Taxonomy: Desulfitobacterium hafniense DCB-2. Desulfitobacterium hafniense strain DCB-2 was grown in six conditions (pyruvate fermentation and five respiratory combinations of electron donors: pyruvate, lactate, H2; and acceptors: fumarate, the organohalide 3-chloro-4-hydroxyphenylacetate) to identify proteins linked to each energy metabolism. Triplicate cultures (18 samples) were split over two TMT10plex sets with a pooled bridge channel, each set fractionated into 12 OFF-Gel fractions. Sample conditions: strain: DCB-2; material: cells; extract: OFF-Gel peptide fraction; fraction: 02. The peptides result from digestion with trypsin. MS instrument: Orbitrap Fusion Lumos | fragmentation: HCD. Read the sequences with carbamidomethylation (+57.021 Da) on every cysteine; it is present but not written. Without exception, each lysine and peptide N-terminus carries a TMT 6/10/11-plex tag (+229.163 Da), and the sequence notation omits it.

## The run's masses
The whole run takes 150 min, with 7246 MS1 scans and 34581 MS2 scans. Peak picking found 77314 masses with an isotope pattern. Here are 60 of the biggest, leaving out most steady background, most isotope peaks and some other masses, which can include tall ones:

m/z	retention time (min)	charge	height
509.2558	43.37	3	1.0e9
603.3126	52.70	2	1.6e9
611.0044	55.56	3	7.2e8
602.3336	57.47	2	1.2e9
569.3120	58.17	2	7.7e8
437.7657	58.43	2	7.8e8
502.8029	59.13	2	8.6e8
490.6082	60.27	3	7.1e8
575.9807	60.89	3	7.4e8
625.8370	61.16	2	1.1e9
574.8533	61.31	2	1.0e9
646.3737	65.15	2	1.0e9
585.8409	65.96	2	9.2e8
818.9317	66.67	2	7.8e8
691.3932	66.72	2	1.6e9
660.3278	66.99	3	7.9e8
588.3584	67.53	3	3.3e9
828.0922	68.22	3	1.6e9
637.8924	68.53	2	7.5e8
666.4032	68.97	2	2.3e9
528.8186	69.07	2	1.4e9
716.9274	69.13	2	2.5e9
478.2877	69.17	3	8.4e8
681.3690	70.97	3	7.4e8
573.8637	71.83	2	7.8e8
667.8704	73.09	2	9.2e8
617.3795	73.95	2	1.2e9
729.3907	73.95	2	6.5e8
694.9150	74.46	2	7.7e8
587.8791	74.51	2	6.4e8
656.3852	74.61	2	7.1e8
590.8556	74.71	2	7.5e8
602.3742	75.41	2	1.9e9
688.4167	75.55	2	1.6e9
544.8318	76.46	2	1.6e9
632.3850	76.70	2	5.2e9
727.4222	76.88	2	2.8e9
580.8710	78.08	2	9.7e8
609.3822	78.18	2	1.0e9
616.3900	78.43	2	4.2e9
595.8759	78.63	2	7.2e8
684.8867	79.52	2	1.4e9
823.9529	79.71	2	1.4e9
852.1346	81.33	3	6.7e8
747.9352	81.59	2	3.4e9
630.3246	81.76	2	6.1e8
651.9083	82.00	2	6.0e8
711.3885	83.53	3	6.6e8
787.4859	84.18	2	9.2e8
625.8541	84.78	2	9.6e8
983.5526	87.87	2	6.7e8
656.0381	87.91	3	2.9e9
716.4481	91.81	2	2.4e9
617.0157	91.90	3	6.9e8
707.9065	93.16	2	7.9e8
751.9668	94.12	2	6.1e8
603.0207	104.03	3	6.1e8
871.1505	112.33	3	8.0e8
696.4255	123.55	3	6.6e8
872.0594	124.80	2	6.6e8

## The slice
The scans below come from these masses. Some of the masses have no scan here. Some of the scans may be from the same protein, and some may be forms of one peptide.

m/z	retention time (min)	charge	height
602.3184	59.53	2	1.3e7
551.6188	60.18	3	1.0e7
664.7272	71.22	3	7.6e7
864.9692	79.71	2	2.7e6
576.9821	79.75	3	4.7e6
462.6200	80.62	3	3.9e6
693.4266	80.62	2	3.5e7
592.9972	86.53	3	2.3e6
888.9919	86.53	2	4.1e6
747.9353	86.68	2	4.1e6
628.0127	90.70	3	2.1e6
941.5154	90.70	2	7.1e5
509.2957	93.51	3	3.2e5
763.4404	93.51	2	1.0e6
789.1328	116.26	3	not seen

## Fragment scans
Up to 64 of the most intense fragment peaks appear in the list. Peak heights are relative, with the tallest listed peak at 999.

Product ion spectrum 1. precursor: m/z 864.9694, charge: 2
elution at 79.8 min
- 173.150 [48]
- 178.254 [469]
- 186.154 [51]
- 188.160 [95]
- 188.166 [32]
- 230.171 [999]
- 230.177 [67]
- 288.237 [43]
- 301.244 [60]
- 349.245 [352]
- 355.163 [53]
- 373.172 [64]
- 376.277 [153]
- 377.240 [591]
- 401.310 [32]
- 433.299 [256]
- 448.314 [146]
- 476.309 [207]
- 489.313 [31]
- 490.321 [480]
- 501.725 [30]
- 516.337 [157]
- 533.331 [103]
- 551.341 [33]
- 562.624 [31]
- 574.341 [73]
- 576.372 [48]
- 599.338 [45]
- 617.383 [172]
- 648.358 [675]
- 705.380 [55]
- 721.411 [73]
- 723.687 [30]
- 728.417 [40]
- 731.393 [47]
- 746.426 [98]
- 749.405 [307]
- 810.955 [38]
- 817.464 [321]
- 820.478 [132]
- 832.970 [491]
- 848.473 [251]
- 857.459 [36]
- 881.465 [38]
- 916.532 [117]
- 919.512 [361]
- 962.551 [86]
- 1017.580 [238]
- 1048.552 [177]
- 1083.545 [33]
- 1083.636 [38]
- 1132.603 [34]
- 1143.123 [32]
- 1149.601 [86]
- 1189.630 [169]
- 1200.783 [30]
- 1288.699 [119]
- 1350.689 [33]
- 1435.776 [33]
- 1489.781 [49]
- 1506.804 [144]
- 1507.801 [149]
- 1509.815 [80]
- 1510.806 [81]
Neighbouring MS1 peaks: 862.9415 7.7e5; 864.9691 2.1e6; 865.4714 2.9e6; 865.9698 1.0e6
What each peak is: y_1 (376.277), y_2 (433.299), y_6 (881.465), b_1 (377.240), b_2 (476.309), b_3 (533.331), b_4 (648.358), b_5 (749.405), b_6 (848.473), b_7 (919.512), b_8 (1048.552), b_9 (1149.601), y_3-CH4SO (516.337), y_4-CH4SO (617.383), y_5-CH4SO (746.426), y_6-CH4SO (817.464), y_7-CH4SO (916.532), y_8-CH4SO (1017.580), y_9-CH4SO (1132.603), y_10-CH4SO (1189.630), y_11-CH4SO (1288.699), b_5-H2O (731.393), a_1 (349.245), a_2 (448.314), a_5 (721.411), a_6 (820.478), prec-CH4SO^2+ (832.970), internal-VGDT (373.172), cleaved tag (230.171)
Leading candidate: FVGDTVAETM(ox)GK
Reliability: 0.99

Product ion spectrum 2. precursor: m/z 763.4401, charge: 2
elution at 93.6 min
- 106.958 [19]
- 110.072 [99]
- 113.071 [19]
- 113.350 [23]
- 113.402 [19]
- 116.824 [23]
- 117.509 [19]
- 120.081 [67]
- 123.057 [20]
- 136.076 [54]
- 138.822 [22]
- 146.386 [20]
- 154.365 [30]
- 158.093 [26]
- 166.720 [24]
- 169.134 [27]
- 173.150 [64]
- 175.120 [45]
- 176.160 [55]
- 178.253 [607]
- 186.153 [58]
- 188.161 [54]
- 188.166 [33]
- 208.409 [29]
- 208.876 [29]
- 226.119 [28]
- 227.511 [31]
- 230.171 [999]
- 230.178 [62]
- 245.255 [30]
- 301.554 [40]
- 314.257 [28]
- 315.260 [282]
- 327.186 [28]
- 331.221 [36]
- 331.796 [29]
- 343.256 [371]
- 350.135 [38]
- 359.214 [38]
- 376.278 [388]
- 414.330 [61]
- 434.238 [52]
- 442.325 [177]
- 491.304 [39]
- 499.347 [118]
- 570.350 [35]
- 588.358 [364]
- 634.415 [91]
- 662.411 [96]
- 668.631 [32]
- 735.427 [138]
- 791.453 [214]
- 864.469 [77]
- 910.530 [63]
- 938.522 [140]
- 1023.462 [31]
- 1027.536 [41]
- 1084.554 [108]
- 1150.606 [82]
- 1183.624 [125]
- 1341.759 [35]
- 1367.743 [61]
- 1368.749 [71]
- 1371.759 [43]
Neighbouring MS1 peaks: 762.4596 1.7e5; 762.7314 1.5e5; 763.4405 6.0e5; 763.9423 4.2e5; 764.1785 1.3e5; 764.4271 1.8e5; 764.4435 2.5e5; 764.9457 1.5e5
What each peak is: y_1 (376.278), y_2 (491.304), y_3 (588.358), y_4 (735.427), y_5 (864.469), y_6 (1027.536), y_7 (1084.554), y_8 (1183.624), b_1 (343.256), b_2 (442.325), b_3 (499.347), b_4 (662.411), b_5 (791.453), b_6 (938.522), b_8 (1150.606), y_3-H2O (570.350), y_4-H2O^2+ (359.214), a_1 (315.260), a_2 (414.330), a_4 (634.415), a_6 (910.530), internal-GYE (350.135), imm(F) (120.081), imm(Y) (136.076), cleaved tag (230.171)
Leading candidate: IVGYEFPDK
Reliability: 0.99

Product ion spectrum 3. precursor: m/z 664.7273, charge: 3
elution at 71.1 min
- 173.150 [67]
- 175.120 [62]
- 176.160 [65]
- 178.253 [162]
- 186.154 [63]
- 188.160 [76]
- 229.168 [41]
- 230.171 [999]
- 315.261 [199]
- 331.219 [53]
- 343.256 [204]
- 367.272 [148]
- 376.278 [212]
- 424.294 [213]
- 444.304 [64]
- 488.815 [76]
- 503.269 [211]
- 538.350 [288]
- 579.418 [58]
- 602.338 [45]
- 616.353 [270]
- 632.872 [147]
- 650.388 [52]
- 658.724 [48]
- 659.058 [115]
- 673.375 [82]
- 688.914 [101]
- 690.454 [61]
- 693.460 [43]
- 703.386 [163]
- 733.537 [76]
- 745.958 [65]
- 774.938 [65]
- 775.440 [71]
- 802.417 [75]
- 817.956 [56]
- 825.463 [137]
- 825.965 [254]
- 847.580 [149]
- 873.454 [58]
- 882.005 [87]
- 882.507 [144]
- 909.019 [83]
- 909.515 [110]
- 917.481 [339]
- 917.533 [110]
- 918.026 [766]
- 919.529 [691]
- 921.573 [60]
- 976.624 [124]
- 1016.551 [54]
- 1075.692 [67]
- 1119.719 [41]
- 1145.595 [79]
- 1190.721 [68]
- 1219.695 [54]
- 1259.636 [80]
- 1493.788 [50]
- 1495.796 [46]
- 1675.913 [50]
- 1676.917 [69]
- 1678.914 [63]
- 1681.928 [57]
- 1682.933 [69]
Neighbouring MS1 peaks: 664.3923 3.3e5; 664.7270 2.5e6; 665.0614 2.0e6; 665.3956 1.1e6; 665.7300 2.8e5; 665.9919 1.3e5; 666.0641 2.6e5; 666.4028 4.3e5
What each peak is: y_1 (376.278), y_2 (733.537), y_2^2+ (367.272), y_4 (847.580), y_4^2+ (424.294), y_5 (976.624), y_5^2+ (488.815), y_6 (1075.692), y_6^2+ (538.350), y_7 (1190.721), y_9^2+ (688.914), y_11^2+ (774.938), y_12^2+ (825.463), b_1 (343.256), b_2 (444.304), b_4 (616.353), b_5 (703.386), b_7 (917.481), b_8 (1016.551), b_9 (1145.595), b_11 (1259.636), a_1 (315.261), prec-H2O^3+ (658.724), prec-NH3^3+ (659.058), cleaved tag (230.171), y_11^2+ isotope (775.440), y_12^2+ isotope (825.965)
Leading candidate: ITGDSVDVEGGKK
Reliability: 0.99

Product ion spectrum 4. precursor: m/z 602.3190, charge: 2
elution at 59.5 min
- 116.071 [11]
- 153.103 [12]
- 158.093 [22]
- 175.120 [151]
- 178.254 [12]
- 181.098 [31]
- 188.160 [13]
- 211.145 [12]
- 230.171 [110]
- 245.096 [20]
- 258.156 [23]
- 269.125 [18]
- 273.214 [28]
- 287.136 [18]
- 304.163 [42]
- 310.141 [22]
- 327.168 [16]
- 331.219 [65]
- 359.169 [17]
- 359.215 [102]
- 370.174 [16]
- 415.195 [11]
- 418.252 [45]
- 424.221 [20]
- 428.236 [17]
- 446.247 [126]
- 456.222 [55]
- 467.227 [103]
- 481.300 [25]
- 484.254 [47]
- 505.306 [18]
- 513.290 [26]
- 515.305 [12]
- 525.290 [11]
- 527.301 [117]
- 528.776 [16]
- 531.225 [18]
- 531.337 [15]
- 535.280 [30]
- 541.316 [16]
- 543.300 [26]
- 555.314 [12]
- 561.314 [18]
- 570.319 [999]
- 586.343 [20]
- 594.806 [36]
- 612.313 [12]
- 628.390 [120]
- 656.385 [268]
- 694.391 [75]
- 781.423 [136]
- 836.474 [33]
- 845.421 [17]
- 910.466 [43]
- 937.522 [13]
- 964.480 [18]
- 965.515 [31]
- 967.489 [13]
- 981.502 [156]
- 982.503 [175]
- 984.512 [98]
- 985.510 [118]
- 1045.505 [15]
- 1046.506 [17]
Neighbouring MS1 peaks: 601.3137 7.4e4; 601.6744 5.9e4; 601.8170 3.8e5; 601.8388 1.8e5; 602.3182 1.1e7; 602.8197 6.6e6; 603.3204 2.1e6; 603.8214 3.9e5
What each peak is: y_1 (175.120), y_2 (304.163), y_7 (845.421), b_1 (359.215), b_2 (446.247), b_3 (543.300), b_4 (656.385), y_1-NH3 (158.093), y_2-NH3 (287.136), y_4-CH4SO (484.254), y_4-NH3 (531.225), y_6-CH4SO (694.391), y_7-CH4SO (781.423), b_2-H2O (428.236), b_3-H2O (525.290), b_6-CH4SO (836.474), b_7-CH4SO (965.515), a_1 (331.219), a_2 (418.252), a_3 (515.305), a_4 (628.390), prec-CH4SO^2+ (570.319), cleaved tag (230.171)
Leading candidate: ESPLPM(ox)ER
Reliability: 0.80
Also possible: ESPLP(ox)MER (0.20)
Same sequence; the site is what is uncertain.

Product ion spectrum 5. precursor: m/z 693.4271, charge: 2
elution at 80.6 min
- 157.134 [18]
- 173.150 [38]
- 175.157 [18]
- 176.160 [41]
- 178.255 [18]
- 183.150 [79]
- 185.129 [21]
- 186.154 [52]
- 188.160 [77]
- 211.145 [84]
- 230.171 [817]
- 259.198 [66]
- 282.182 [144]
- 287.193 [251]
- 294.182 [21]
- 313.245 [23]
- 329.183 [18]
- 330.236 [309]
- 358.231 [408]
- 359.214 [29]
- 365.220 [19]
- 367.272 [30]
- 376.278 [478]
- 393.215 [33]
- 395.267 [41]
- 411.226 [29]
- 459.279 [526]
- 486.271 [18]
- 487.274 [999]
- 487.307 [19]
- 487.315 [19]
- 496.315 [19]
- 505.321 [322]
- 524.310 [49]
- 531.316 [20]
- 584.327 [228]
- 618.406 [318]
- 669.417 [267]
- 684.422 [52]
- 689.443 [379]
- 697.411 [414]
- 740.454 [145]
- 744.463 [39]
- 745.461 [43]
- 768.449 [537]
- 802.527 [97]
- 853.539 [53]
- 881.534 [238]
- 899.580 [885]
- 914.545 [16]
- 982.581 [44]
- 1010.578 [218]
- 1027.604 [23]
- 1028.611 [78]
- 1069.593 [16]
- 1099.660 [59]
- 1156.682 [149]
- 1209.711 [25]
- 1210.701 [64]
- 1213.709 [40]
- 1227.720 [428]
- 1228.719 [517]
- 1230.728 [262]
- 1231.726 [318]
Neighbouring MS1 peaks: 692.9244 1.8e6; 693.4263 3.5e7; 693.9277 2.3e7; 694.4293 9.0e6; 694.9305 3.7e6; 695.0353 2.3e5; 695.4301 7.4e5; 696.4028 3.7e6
What each peak is: y_1 (376.278), y_2 (505.321), y_3 (618.406), y_4 (689.443), y_5 (802.527), y_6 (899.580), y_8 (1099.660), b_1 (287.193), b_2 (358.231), b_3 (487.274), b_4 (584.327), b_5 (697.411), b_6 (768.449), b_7 (881.534), b_8 (1010.578), y_2-H2O (487.307), a_1 (259.198), a_2 (330.236), a_3 (459.279), a_5 (669.417), a_6 (740.454), a_7 (853.539), a_8 (982.581), prec-H2O^2+ (684.422), internal-LA-CO (157.134), internal-PL-CO (183.150), internal-LA (185.129), internal-PL (211.145), internal-PLA (282.182), internal-PLAL (395.267), internal-AEPL (411.226), internal-PLALE (524.310), cleaved tag (230.171)
Leading candidate: GAEPLALEK
Reliability: 0.99

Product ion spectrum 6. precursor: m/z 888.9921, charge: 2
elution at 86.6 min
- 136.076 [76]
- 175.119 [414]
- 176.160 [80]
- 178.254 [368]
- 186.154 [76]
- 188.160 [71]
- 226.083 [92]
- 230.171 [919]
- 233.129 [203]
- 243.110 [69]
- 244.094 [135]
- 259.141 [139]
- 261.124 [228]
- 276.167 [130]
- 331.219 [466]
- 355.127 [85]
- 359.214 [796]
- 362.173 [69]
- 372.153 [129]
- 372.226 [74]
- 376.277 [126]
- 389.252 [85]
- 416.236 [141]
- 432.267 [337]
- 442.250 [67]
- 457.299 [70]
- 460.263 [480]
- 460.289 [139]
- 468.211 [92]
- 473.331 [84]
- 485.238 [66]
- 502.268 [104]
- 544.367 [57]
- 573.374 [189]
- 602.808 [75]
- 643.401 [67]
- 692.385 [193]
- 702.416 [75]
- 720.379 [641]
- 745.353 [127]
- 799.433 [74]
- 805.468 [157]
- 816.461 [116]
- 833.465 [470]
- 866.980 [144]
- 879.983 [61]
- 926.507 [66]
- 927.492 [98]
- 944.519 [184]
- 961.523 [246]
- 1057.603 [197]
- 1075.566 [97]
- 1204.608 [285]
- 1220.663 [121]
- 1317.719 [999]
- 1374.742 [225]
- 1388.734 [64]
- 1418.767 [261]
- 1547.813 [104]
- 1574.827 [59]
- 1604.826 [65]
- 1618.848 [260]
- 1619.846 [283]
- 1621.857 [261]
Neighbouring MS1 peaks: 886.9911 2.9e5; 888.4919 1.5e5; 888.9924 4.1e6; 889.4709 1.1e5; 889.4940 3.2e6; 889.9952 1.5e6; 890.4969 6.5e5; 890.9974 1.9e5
What each peak is: y_1 (175.119), y_2 (276.167), y_3 (389.252), y_4 (460.289), y_5 (573.374), y_6 (702.416), y_7 (816.461), y_8 (944.519), y_9 (1057.603), y_10 (1220.663), y_11 (1317.719), y_12 (1418.767), b_1 (359.214), b_2 (460.263), b_4 (720.379), b_5 (833.465), b_6 (961.523), b_7 (1075.566), b_8 (1204.608), b_10 (1388.734), y_2-NH3 (259.141), y_3-NH3 (372.226), y_7-NH3 (799.433), y_8-H2O (926.507), y_8-NH3 (927.492), b_2-H2O (442.250), a_1 (331.219), a_2 (432.267), a_4 (692.385), a_5 (805.468), prec-H2O^2+ (879.983), internal-NE-H2O (226.083), internal-PY-CO (233.129), internal-QN (243.110), internal-NE (244.094), internal-PY (261.124), internal-TPY (362.173), internal-QNE (372.153), internal-IQNE (485.238), internal-PYIQ (502.268), internal-PYIQNE (745.353), imm(Y) (136.076), cleaved tag (230.171)
Leading candidate: ETPYIQNEIALTR
Reliability: 0.99

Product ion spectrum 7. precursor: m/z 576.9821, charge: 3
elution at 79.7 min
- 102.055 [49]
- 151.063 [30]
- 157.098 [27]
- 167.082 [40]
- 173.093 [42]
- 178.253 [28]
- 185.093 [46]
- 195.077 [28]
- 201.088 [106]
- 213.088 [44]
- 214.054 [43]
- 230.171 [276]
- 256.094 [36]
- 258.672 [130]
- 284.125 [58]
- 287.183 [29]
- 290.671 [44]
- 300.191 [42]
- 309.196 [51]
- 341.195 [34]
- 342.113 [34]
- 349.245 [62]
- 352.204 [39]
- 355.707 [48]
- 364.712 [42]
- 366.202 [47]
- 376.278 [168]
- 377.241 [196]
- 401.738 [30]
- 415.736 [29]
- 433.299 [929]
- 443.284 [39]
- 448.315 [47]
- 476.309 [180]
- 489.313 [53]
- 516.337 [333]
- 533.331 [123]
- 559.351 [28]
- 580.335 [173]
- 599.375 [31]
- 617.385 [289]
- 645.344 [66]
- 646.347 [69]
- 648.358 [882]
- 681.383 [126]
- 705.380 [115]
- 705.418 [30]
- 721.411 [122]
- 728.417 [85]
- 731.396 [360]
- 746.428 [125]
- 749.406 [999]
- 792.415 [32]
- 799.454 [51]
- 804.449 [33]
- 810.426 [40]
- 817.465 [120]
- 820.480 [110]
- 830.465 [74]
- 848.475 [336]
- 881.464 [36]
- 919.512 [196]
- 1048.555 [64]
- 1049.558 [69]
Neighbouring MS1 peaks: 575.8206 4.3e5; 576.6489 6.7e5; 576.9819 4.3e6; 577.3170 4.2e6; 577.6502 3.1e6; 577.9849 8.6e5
Same neutral mass as scan 1, at another charge and at about the same time. The peaks in common include scan 1's b_4, b_5, b_6, b_7, b_8, y_1, y_2 and y_6.
What each peak is: y_1 (376.278), y_2 (433.299), y_3 (580.335), y_3^2+ (290.671), y_4 (681.383), y_4^2+ (341.195), y_5 (810.426), y_6 (881.464), b_1 (377.241), b_2 (476.309), b_3 (533.331), b_4 (648.358), b_5 (749.406), b_6 (848.475), b_7 (919.512), b_8 (1048.555), y_3-CH4SO (516.337), y_3-CH4SO^2+ (258.672), y_4-CH4SO (617.385), y_4-CH4SO^2+ (309.196), y_5-CH4SO (746.428), y_5-H2O (792.415), y_6-CH4SO (817.465), b_5-H2O (731.396), b_6-H2O (830.465), a_1 (349.245), a_2 (448.315), a_5 (721.411), a_6 (820.480), internal-VG (157.098), internal-AE-CO (173.093), internal-AE (201.088), imm(E) (102.055), cleaved tag (230.171), b_8 isotope (1049.558)
Leading candidate: FVGDTVAETM(ox)GK
Reliability: 0.99

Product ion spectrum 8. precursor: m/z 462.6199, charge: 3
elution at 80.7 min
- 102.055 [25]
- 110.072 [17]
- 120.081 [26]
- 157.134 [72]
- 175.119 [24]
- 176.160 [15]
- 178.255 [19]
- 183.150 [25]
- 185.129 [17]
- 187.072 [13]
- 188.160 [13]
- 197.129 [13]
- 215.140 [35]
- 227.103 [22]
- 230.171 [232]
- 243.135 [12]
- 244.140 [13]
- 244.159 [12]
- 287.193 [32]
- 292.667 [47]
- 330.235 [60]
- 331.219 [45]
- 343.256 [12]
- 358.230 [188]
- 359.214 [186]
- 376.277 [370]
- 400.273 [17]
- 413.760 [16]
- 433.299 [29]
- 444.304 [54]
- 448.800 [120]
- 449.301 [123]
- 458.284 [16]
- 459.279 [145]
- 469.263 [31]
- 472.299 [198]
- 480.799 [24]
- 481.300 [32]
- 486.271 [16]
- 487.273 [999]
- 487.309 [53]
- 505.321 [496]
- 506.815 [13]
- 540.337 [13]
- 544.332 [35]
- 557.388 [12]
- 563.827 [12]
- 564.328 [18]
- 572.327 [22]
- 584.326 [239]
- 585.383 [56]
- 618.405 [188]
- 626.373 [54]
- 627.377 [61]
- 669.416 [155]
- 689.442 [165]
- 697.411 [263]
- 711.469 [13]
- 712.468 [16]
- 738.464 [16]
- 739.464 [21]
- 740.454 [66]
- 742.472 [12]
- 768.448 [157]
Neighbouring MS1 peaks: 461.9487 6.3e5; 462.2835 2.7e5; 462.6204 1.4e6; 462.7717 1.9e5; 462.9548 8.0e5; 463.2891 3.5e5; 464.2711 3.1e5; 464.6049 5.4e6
The same neutral mass as scan 5, at another charge and at about the same time. Recurring here: that scan's b_3, b_4, b_5, b_6, y_1, y_2, y_3 and y_4.
What each peak is: y_1 (376.277), y_2 (505.321), y_3 (618.405), y_4 (689.442), b_1 (287.193), b_2 (358.230), b_3 (487.273), b_4 (584.326), b_5 (697.411), b_6 (768.448), y_2-H2O (487.309), y_2-H2O^2+ (244.159), b_3-H2O (469.263), a_2 (330.235), a_3 (459.279), a_5 (669.416), a_6 (740.454), internal-LA-CO (157.134), internal-LA (185.129), internal-LE-CO (215.140), internal-EP (227.103), internal-LE (243.135), imm(E) (102.055), cleaved tag (230.171)
Leading candidate: GAEPLALEK
Reliability: 0.99

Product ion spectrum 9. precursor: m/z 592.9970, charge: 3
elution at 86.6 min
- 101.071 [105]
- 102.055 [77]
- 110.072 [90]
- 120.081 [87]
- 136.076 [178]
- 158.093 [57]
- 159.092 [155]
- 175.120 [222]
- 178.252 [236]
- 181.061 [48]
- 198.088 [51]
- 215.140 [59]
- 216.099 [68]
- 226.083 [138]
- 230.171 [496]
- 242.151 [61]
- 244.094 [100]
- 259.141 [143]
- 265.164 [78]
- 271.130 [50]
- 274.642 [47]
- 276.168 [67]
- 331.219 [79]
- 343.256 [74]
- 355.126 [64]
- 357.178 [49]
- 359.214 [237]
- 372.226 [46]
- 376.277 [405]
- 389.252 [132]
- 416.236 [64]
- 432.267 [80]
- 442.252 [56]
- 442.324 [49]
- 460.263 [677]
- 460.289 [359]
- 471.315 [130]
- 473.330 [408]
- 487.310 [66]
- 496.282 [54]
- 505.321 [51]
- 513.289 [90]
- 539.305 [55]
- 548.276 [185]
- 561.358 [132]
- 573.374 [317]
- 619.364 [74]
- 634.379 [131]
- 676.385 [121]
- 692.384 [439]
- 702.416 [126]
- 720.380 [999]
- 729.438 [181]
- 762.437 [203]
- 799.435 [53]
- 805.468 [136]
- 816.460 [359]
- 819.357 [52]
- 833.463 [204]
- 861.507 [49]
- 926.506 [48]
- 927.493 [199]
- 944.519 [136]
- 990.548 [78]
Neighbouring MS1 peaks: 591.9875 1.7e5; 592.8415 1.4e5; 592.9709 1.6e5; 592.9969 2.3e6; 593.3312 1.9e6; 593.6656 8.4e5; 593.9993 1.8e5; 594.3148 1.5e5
Same neutral mass as scan 6, in a different charge state and at about the same time. Recurring here: that scan's y_1, y_2, y_3, y_4, y_5, y_6, y_7 and y_8.
What each peak is: y_1 (175.120), y_2 (276.168), y_3 (389.252), y_4 (460.289), y_5 (573.374), y_6 (702.416), y_7 (816.460), y_8 (944.519), b_1 (359.214), b_2 (460.263), b_4 (720.380), b_5 (833.463), y_1-NH3 (158.093), y_2-NH3 (259.141), y_3-NH3 (372.226), y_7-NH3 (799.435), y_8-H2O (926.506), y_8-NH3 (927.493), b_2-H2O (442.252), b_3-H2O (539.305), a_1 (331.219), a_2 (432.267), a_4 (692.384), a_5 (805.468), internal-LT (215.140), internal-NE-CO (216.099), internal-NE-H2O (226.083), internal-IQ (242.151), internal-NE (244.094), internal-NEI (357.178), imm(Q) (101.071), imm(E) (102.055), imm(Y) (136.076), cleaved tag (230.171)
Leading candidate: ETPYIQNEIALTR
Reliability: 0.99

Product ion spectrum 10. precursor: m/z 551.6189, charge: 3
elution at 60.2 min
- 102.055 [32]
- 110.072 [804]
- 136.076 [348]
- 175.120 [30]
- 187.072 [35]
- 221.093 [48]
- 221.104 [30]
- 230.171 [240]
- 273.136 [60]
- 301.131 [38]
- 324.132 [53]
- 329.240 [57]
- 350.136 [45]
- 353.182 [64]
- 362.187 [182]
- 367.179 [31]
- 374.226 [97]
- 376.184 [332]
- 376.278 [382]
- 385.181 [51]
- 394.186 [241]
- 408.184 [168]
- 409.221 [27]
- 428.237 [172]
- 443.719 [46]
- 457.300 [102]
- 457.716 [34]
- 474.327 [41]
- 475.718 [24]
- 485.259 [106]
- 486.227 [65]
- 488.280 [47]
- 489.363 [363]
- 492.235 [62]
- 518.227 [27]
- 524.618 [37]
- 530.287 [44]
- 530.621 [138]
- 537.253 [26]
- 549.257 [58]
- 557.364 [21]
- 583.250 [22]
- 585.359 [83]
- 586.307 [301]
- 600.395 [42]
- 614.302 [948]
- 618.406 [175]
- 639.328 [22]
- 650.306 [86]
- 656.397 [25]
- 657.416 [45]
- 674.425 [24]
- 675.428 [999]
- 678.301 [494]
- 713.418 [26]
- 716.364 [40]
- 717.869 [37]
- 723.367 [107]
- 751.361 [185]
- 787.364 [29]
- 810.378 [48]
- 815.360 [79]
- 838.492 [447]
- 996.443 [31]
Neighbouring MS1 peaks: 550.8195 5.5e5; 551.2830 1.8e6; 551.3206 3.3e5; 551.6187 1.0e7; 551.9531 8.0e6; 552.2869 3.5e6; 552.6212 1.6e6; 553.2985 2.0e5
What each peak is: y_1 (376.278), y_2 (489.363), y_3 (618.406), y_4 (675.428), y_5 (838.492), y_6^2+ (488.280), b_2 (492.235), b_3 (549.257), b_4 (678.301), b_5 (815.360), b_5^2+ (408.184), b_7^2+ (518.227), y_3-H2O (600.395), y_4-H2O (657.416), b_2-CH4SO (428.237), b_3-CH4SO (485.259), b_4-CH4SO (614.302), b_5-CH4SO (751.361), a_4 (650.306), a_5 (787.364), prec-CH4SO^3+ (530.287), internal-GE (187.072), internal-YG (221.093), internal-HY-CO (273.136), internal-HY (301.131), internal-GEH (324.132), internal-YGE (350.136), imm(E) (102.055), imm(H) (110.072), imm(Y) (136.076), cleaved tag (230.171)
Leading candidate: M(ox)DGEHYGELK
Reliability: 0.99

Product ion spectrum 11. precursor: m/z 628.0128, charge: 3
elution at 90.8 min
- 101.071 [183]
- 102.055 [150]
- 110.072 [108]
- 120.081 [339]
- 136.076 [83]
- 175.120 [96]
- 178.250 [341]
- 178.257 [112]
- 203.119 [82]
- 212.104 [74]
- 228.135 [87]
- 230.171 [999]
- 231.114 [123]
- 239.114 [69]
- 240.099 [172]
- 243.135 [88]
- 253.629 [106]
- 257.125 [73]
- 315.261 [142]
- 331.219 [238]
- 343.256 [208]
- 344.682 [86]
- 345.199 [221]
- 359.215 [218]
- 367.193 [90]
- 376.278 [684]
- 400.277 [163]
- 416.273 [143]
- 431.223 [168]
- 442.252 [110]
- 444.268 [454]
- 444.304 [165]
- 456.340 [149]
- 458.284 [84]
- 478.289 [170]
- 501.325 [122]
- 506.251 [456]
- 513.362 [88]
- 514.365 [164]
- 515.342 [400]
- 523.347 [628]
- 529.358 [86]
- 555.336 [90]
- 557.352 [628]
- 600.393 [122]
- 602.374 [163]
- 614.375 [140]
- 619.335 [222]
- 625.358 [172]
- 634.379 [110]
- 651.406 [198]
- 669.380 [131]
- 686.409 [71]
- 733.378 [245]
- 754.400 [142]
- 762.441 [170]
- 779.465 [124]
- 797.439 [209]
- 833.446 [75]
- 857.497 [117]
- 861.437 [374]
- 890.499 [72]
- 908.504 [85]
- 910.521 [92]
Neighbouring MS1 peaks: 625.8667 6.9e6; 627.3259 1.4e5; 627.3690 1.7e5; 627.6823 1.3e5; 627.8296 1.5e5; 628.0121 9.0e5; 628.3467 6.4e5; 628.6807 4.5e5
What each peak is: y_1 (376.278), y_2 (523.347), y_3 (651.406), y_4 (779.465), y_5 (908.504), b_1 (359.215), b_2 (506.251), b_3 (619.335), b_4 (733.378), b_5 (861.437), y_3-NH3 (634.379), y_4-NH3 (762.441), y_5-H2O (890.499), b_2-CH4SO (442.252), b_3-CH4SO (555.336), b_4-CH4SO (669.380), b_5-CH4SO (797.439), b_6-CH4SO (910.521), a_1 (331.219), a_5 (833.446), imm(Q) (101.071), imm(E) (102.055), imm(F) (120.081), cleaved tag (230.171)
Leading candidate: EM(ox)LNQLEQQFK
Reliability: 0.99

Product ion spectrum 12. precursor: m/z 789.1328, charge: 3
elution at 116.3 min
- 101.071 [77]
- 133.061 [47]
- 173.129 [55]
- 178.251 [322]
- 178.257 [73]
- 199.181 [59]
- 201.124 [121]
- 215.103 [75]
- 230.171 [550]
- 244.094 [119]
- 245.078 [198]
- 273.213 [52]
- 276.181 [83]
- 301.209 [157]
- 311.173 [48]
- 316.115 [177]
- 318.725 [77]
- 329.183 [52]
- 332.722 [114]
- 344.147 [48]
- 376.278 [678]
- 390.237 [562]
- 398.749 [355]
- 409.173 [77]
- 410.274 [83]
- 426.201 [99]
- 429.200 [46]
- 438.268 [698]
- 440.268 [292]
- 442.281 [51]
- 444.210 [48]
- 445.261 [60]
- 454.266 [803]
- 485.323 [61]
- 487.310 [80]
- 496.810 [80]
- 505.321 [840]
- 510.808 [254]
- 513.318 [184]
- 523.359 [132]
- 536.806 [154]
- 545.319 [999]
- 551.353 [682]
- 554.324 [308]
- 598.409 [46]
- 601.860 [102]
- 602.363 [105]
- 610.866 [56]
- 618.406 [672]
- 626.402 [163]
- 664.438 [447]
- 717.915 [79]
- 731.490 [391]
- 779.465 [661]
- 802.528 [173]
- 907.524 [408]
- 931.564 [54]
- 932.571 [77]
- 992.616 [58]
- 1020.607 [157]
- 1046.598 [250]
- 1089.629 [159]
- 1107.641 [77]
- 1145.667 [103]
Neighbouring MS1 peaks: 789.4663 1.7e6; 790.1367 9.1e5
What each peak is: y_1 (376.278), y_2 (505.321), y_3 (618.406), y_4 (731.490), y_5 (802.528), y_6 (931.564), y_7 (1046.598), y_8 (1145.667), b_1 (301.209), b_2 (438.268), b_3 (551.353), b_3^2+ (276.181), b_4 (664.438), b_4^2+ (332.722), b_5 (779.465), b_5^2+ (390.237), b_6 (907.524), b_6^2+ (454.266), b_7 (1020.607), b_7^2+ (510.808), b_8 (1107.641), b_8^2+ (554.324), b_9^2+ (610.866), b_11^2+ (717.915), y_2-H2O (487.310), b_6-H2O^2+ (445.261), b_8-H2O (1089.629), b_8-H2O^2+ (545.319), b_9-H2O^2+ (601.860), a_1 (273.213), a_2 (410.274), a_3 (523.359), a_7 (992.616), internal-LS-CO (173.129), internal-LS (201.124), internal-VD (215.103), internal-DQ (244.094), internal-DE (245.078), internal-QLS-H2O (311.173), internal-DEA (316.115), internal-QLS (329.183), internal-VDE (344.147), internal-DEAL (429.200), internal-DQLS (444.210), imm(Q) (101.071), cleaved tag (230.171), b_9-H2O^2+ isotope (602.363)
Leading candidate: AHLIDQLSLVDEALIEK
Reliability: 0.99

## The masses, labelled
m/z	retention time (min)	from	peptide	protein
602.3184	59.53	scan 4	ESPLPM(ox)ER (site uncertain)	Flagellar biosynthesis protein FlhF (B8FTQ0)
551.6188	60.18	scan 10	M(ox)DGEHYGELK	a variant or close relative of DSY1630
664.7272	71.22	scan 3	ITGDSVDVEGGKK	DSY1630
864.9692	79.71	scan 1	FVGDTVAETM(ox)GK	Flagellar biosynthesis protein FlhF (B8FTQ0)
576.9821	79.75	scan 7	FVGDTVAETM(ox)GK	Flagellar biosynthesis protein FlhF (B8FTQ0)
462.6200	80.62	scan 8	GAEPLALEK	Flagellar biosynthesis protein FlhF (B8FTQ0)
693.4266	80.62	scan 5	GAEPLALEK	Flagellar biosynthesis protein FlhF (B8FTQ0)
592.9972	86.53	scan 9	ETPYIQNEIALTR	DSY1630
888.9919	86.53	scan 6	ETPYIQNEIALTR	DSY1630
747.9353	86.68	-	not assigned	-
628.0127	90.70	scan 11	EM(ox)LNQLEQQFK	DSY1630
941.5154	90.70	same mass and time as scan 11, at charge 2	EM(ox)LNQLEQQFK	DSY1630
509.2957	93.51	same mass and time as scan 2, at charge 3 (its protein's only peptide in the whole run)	IVGYEFPDK	Uncharacterized protein (B8G1S1) (rests on one peptide)
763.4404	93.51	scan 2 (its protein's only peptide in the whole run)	IVGYEFPDK	Uncharacterized protein (B8G1S1) (rests on one peptide)
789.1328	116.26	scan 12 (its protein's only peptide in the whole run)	AHLIDQLSLVDEALIEK	thiM (rests on one peptide)

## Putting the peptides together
- Scans 1, 4, 5, 7 and 8: 3 peptides of Flagellar biosynthesis protein FlhF (Dhaf_4133, B8FTQ0). These scans cover residues 6-17, 80-87 and 95-103 of its 412 residues.
- Scans 3, 6, 9, 10 and 11: 4 peptides of UPF0182 protein DSY1630 (DSY1630, Q24X23) or of its close relatives.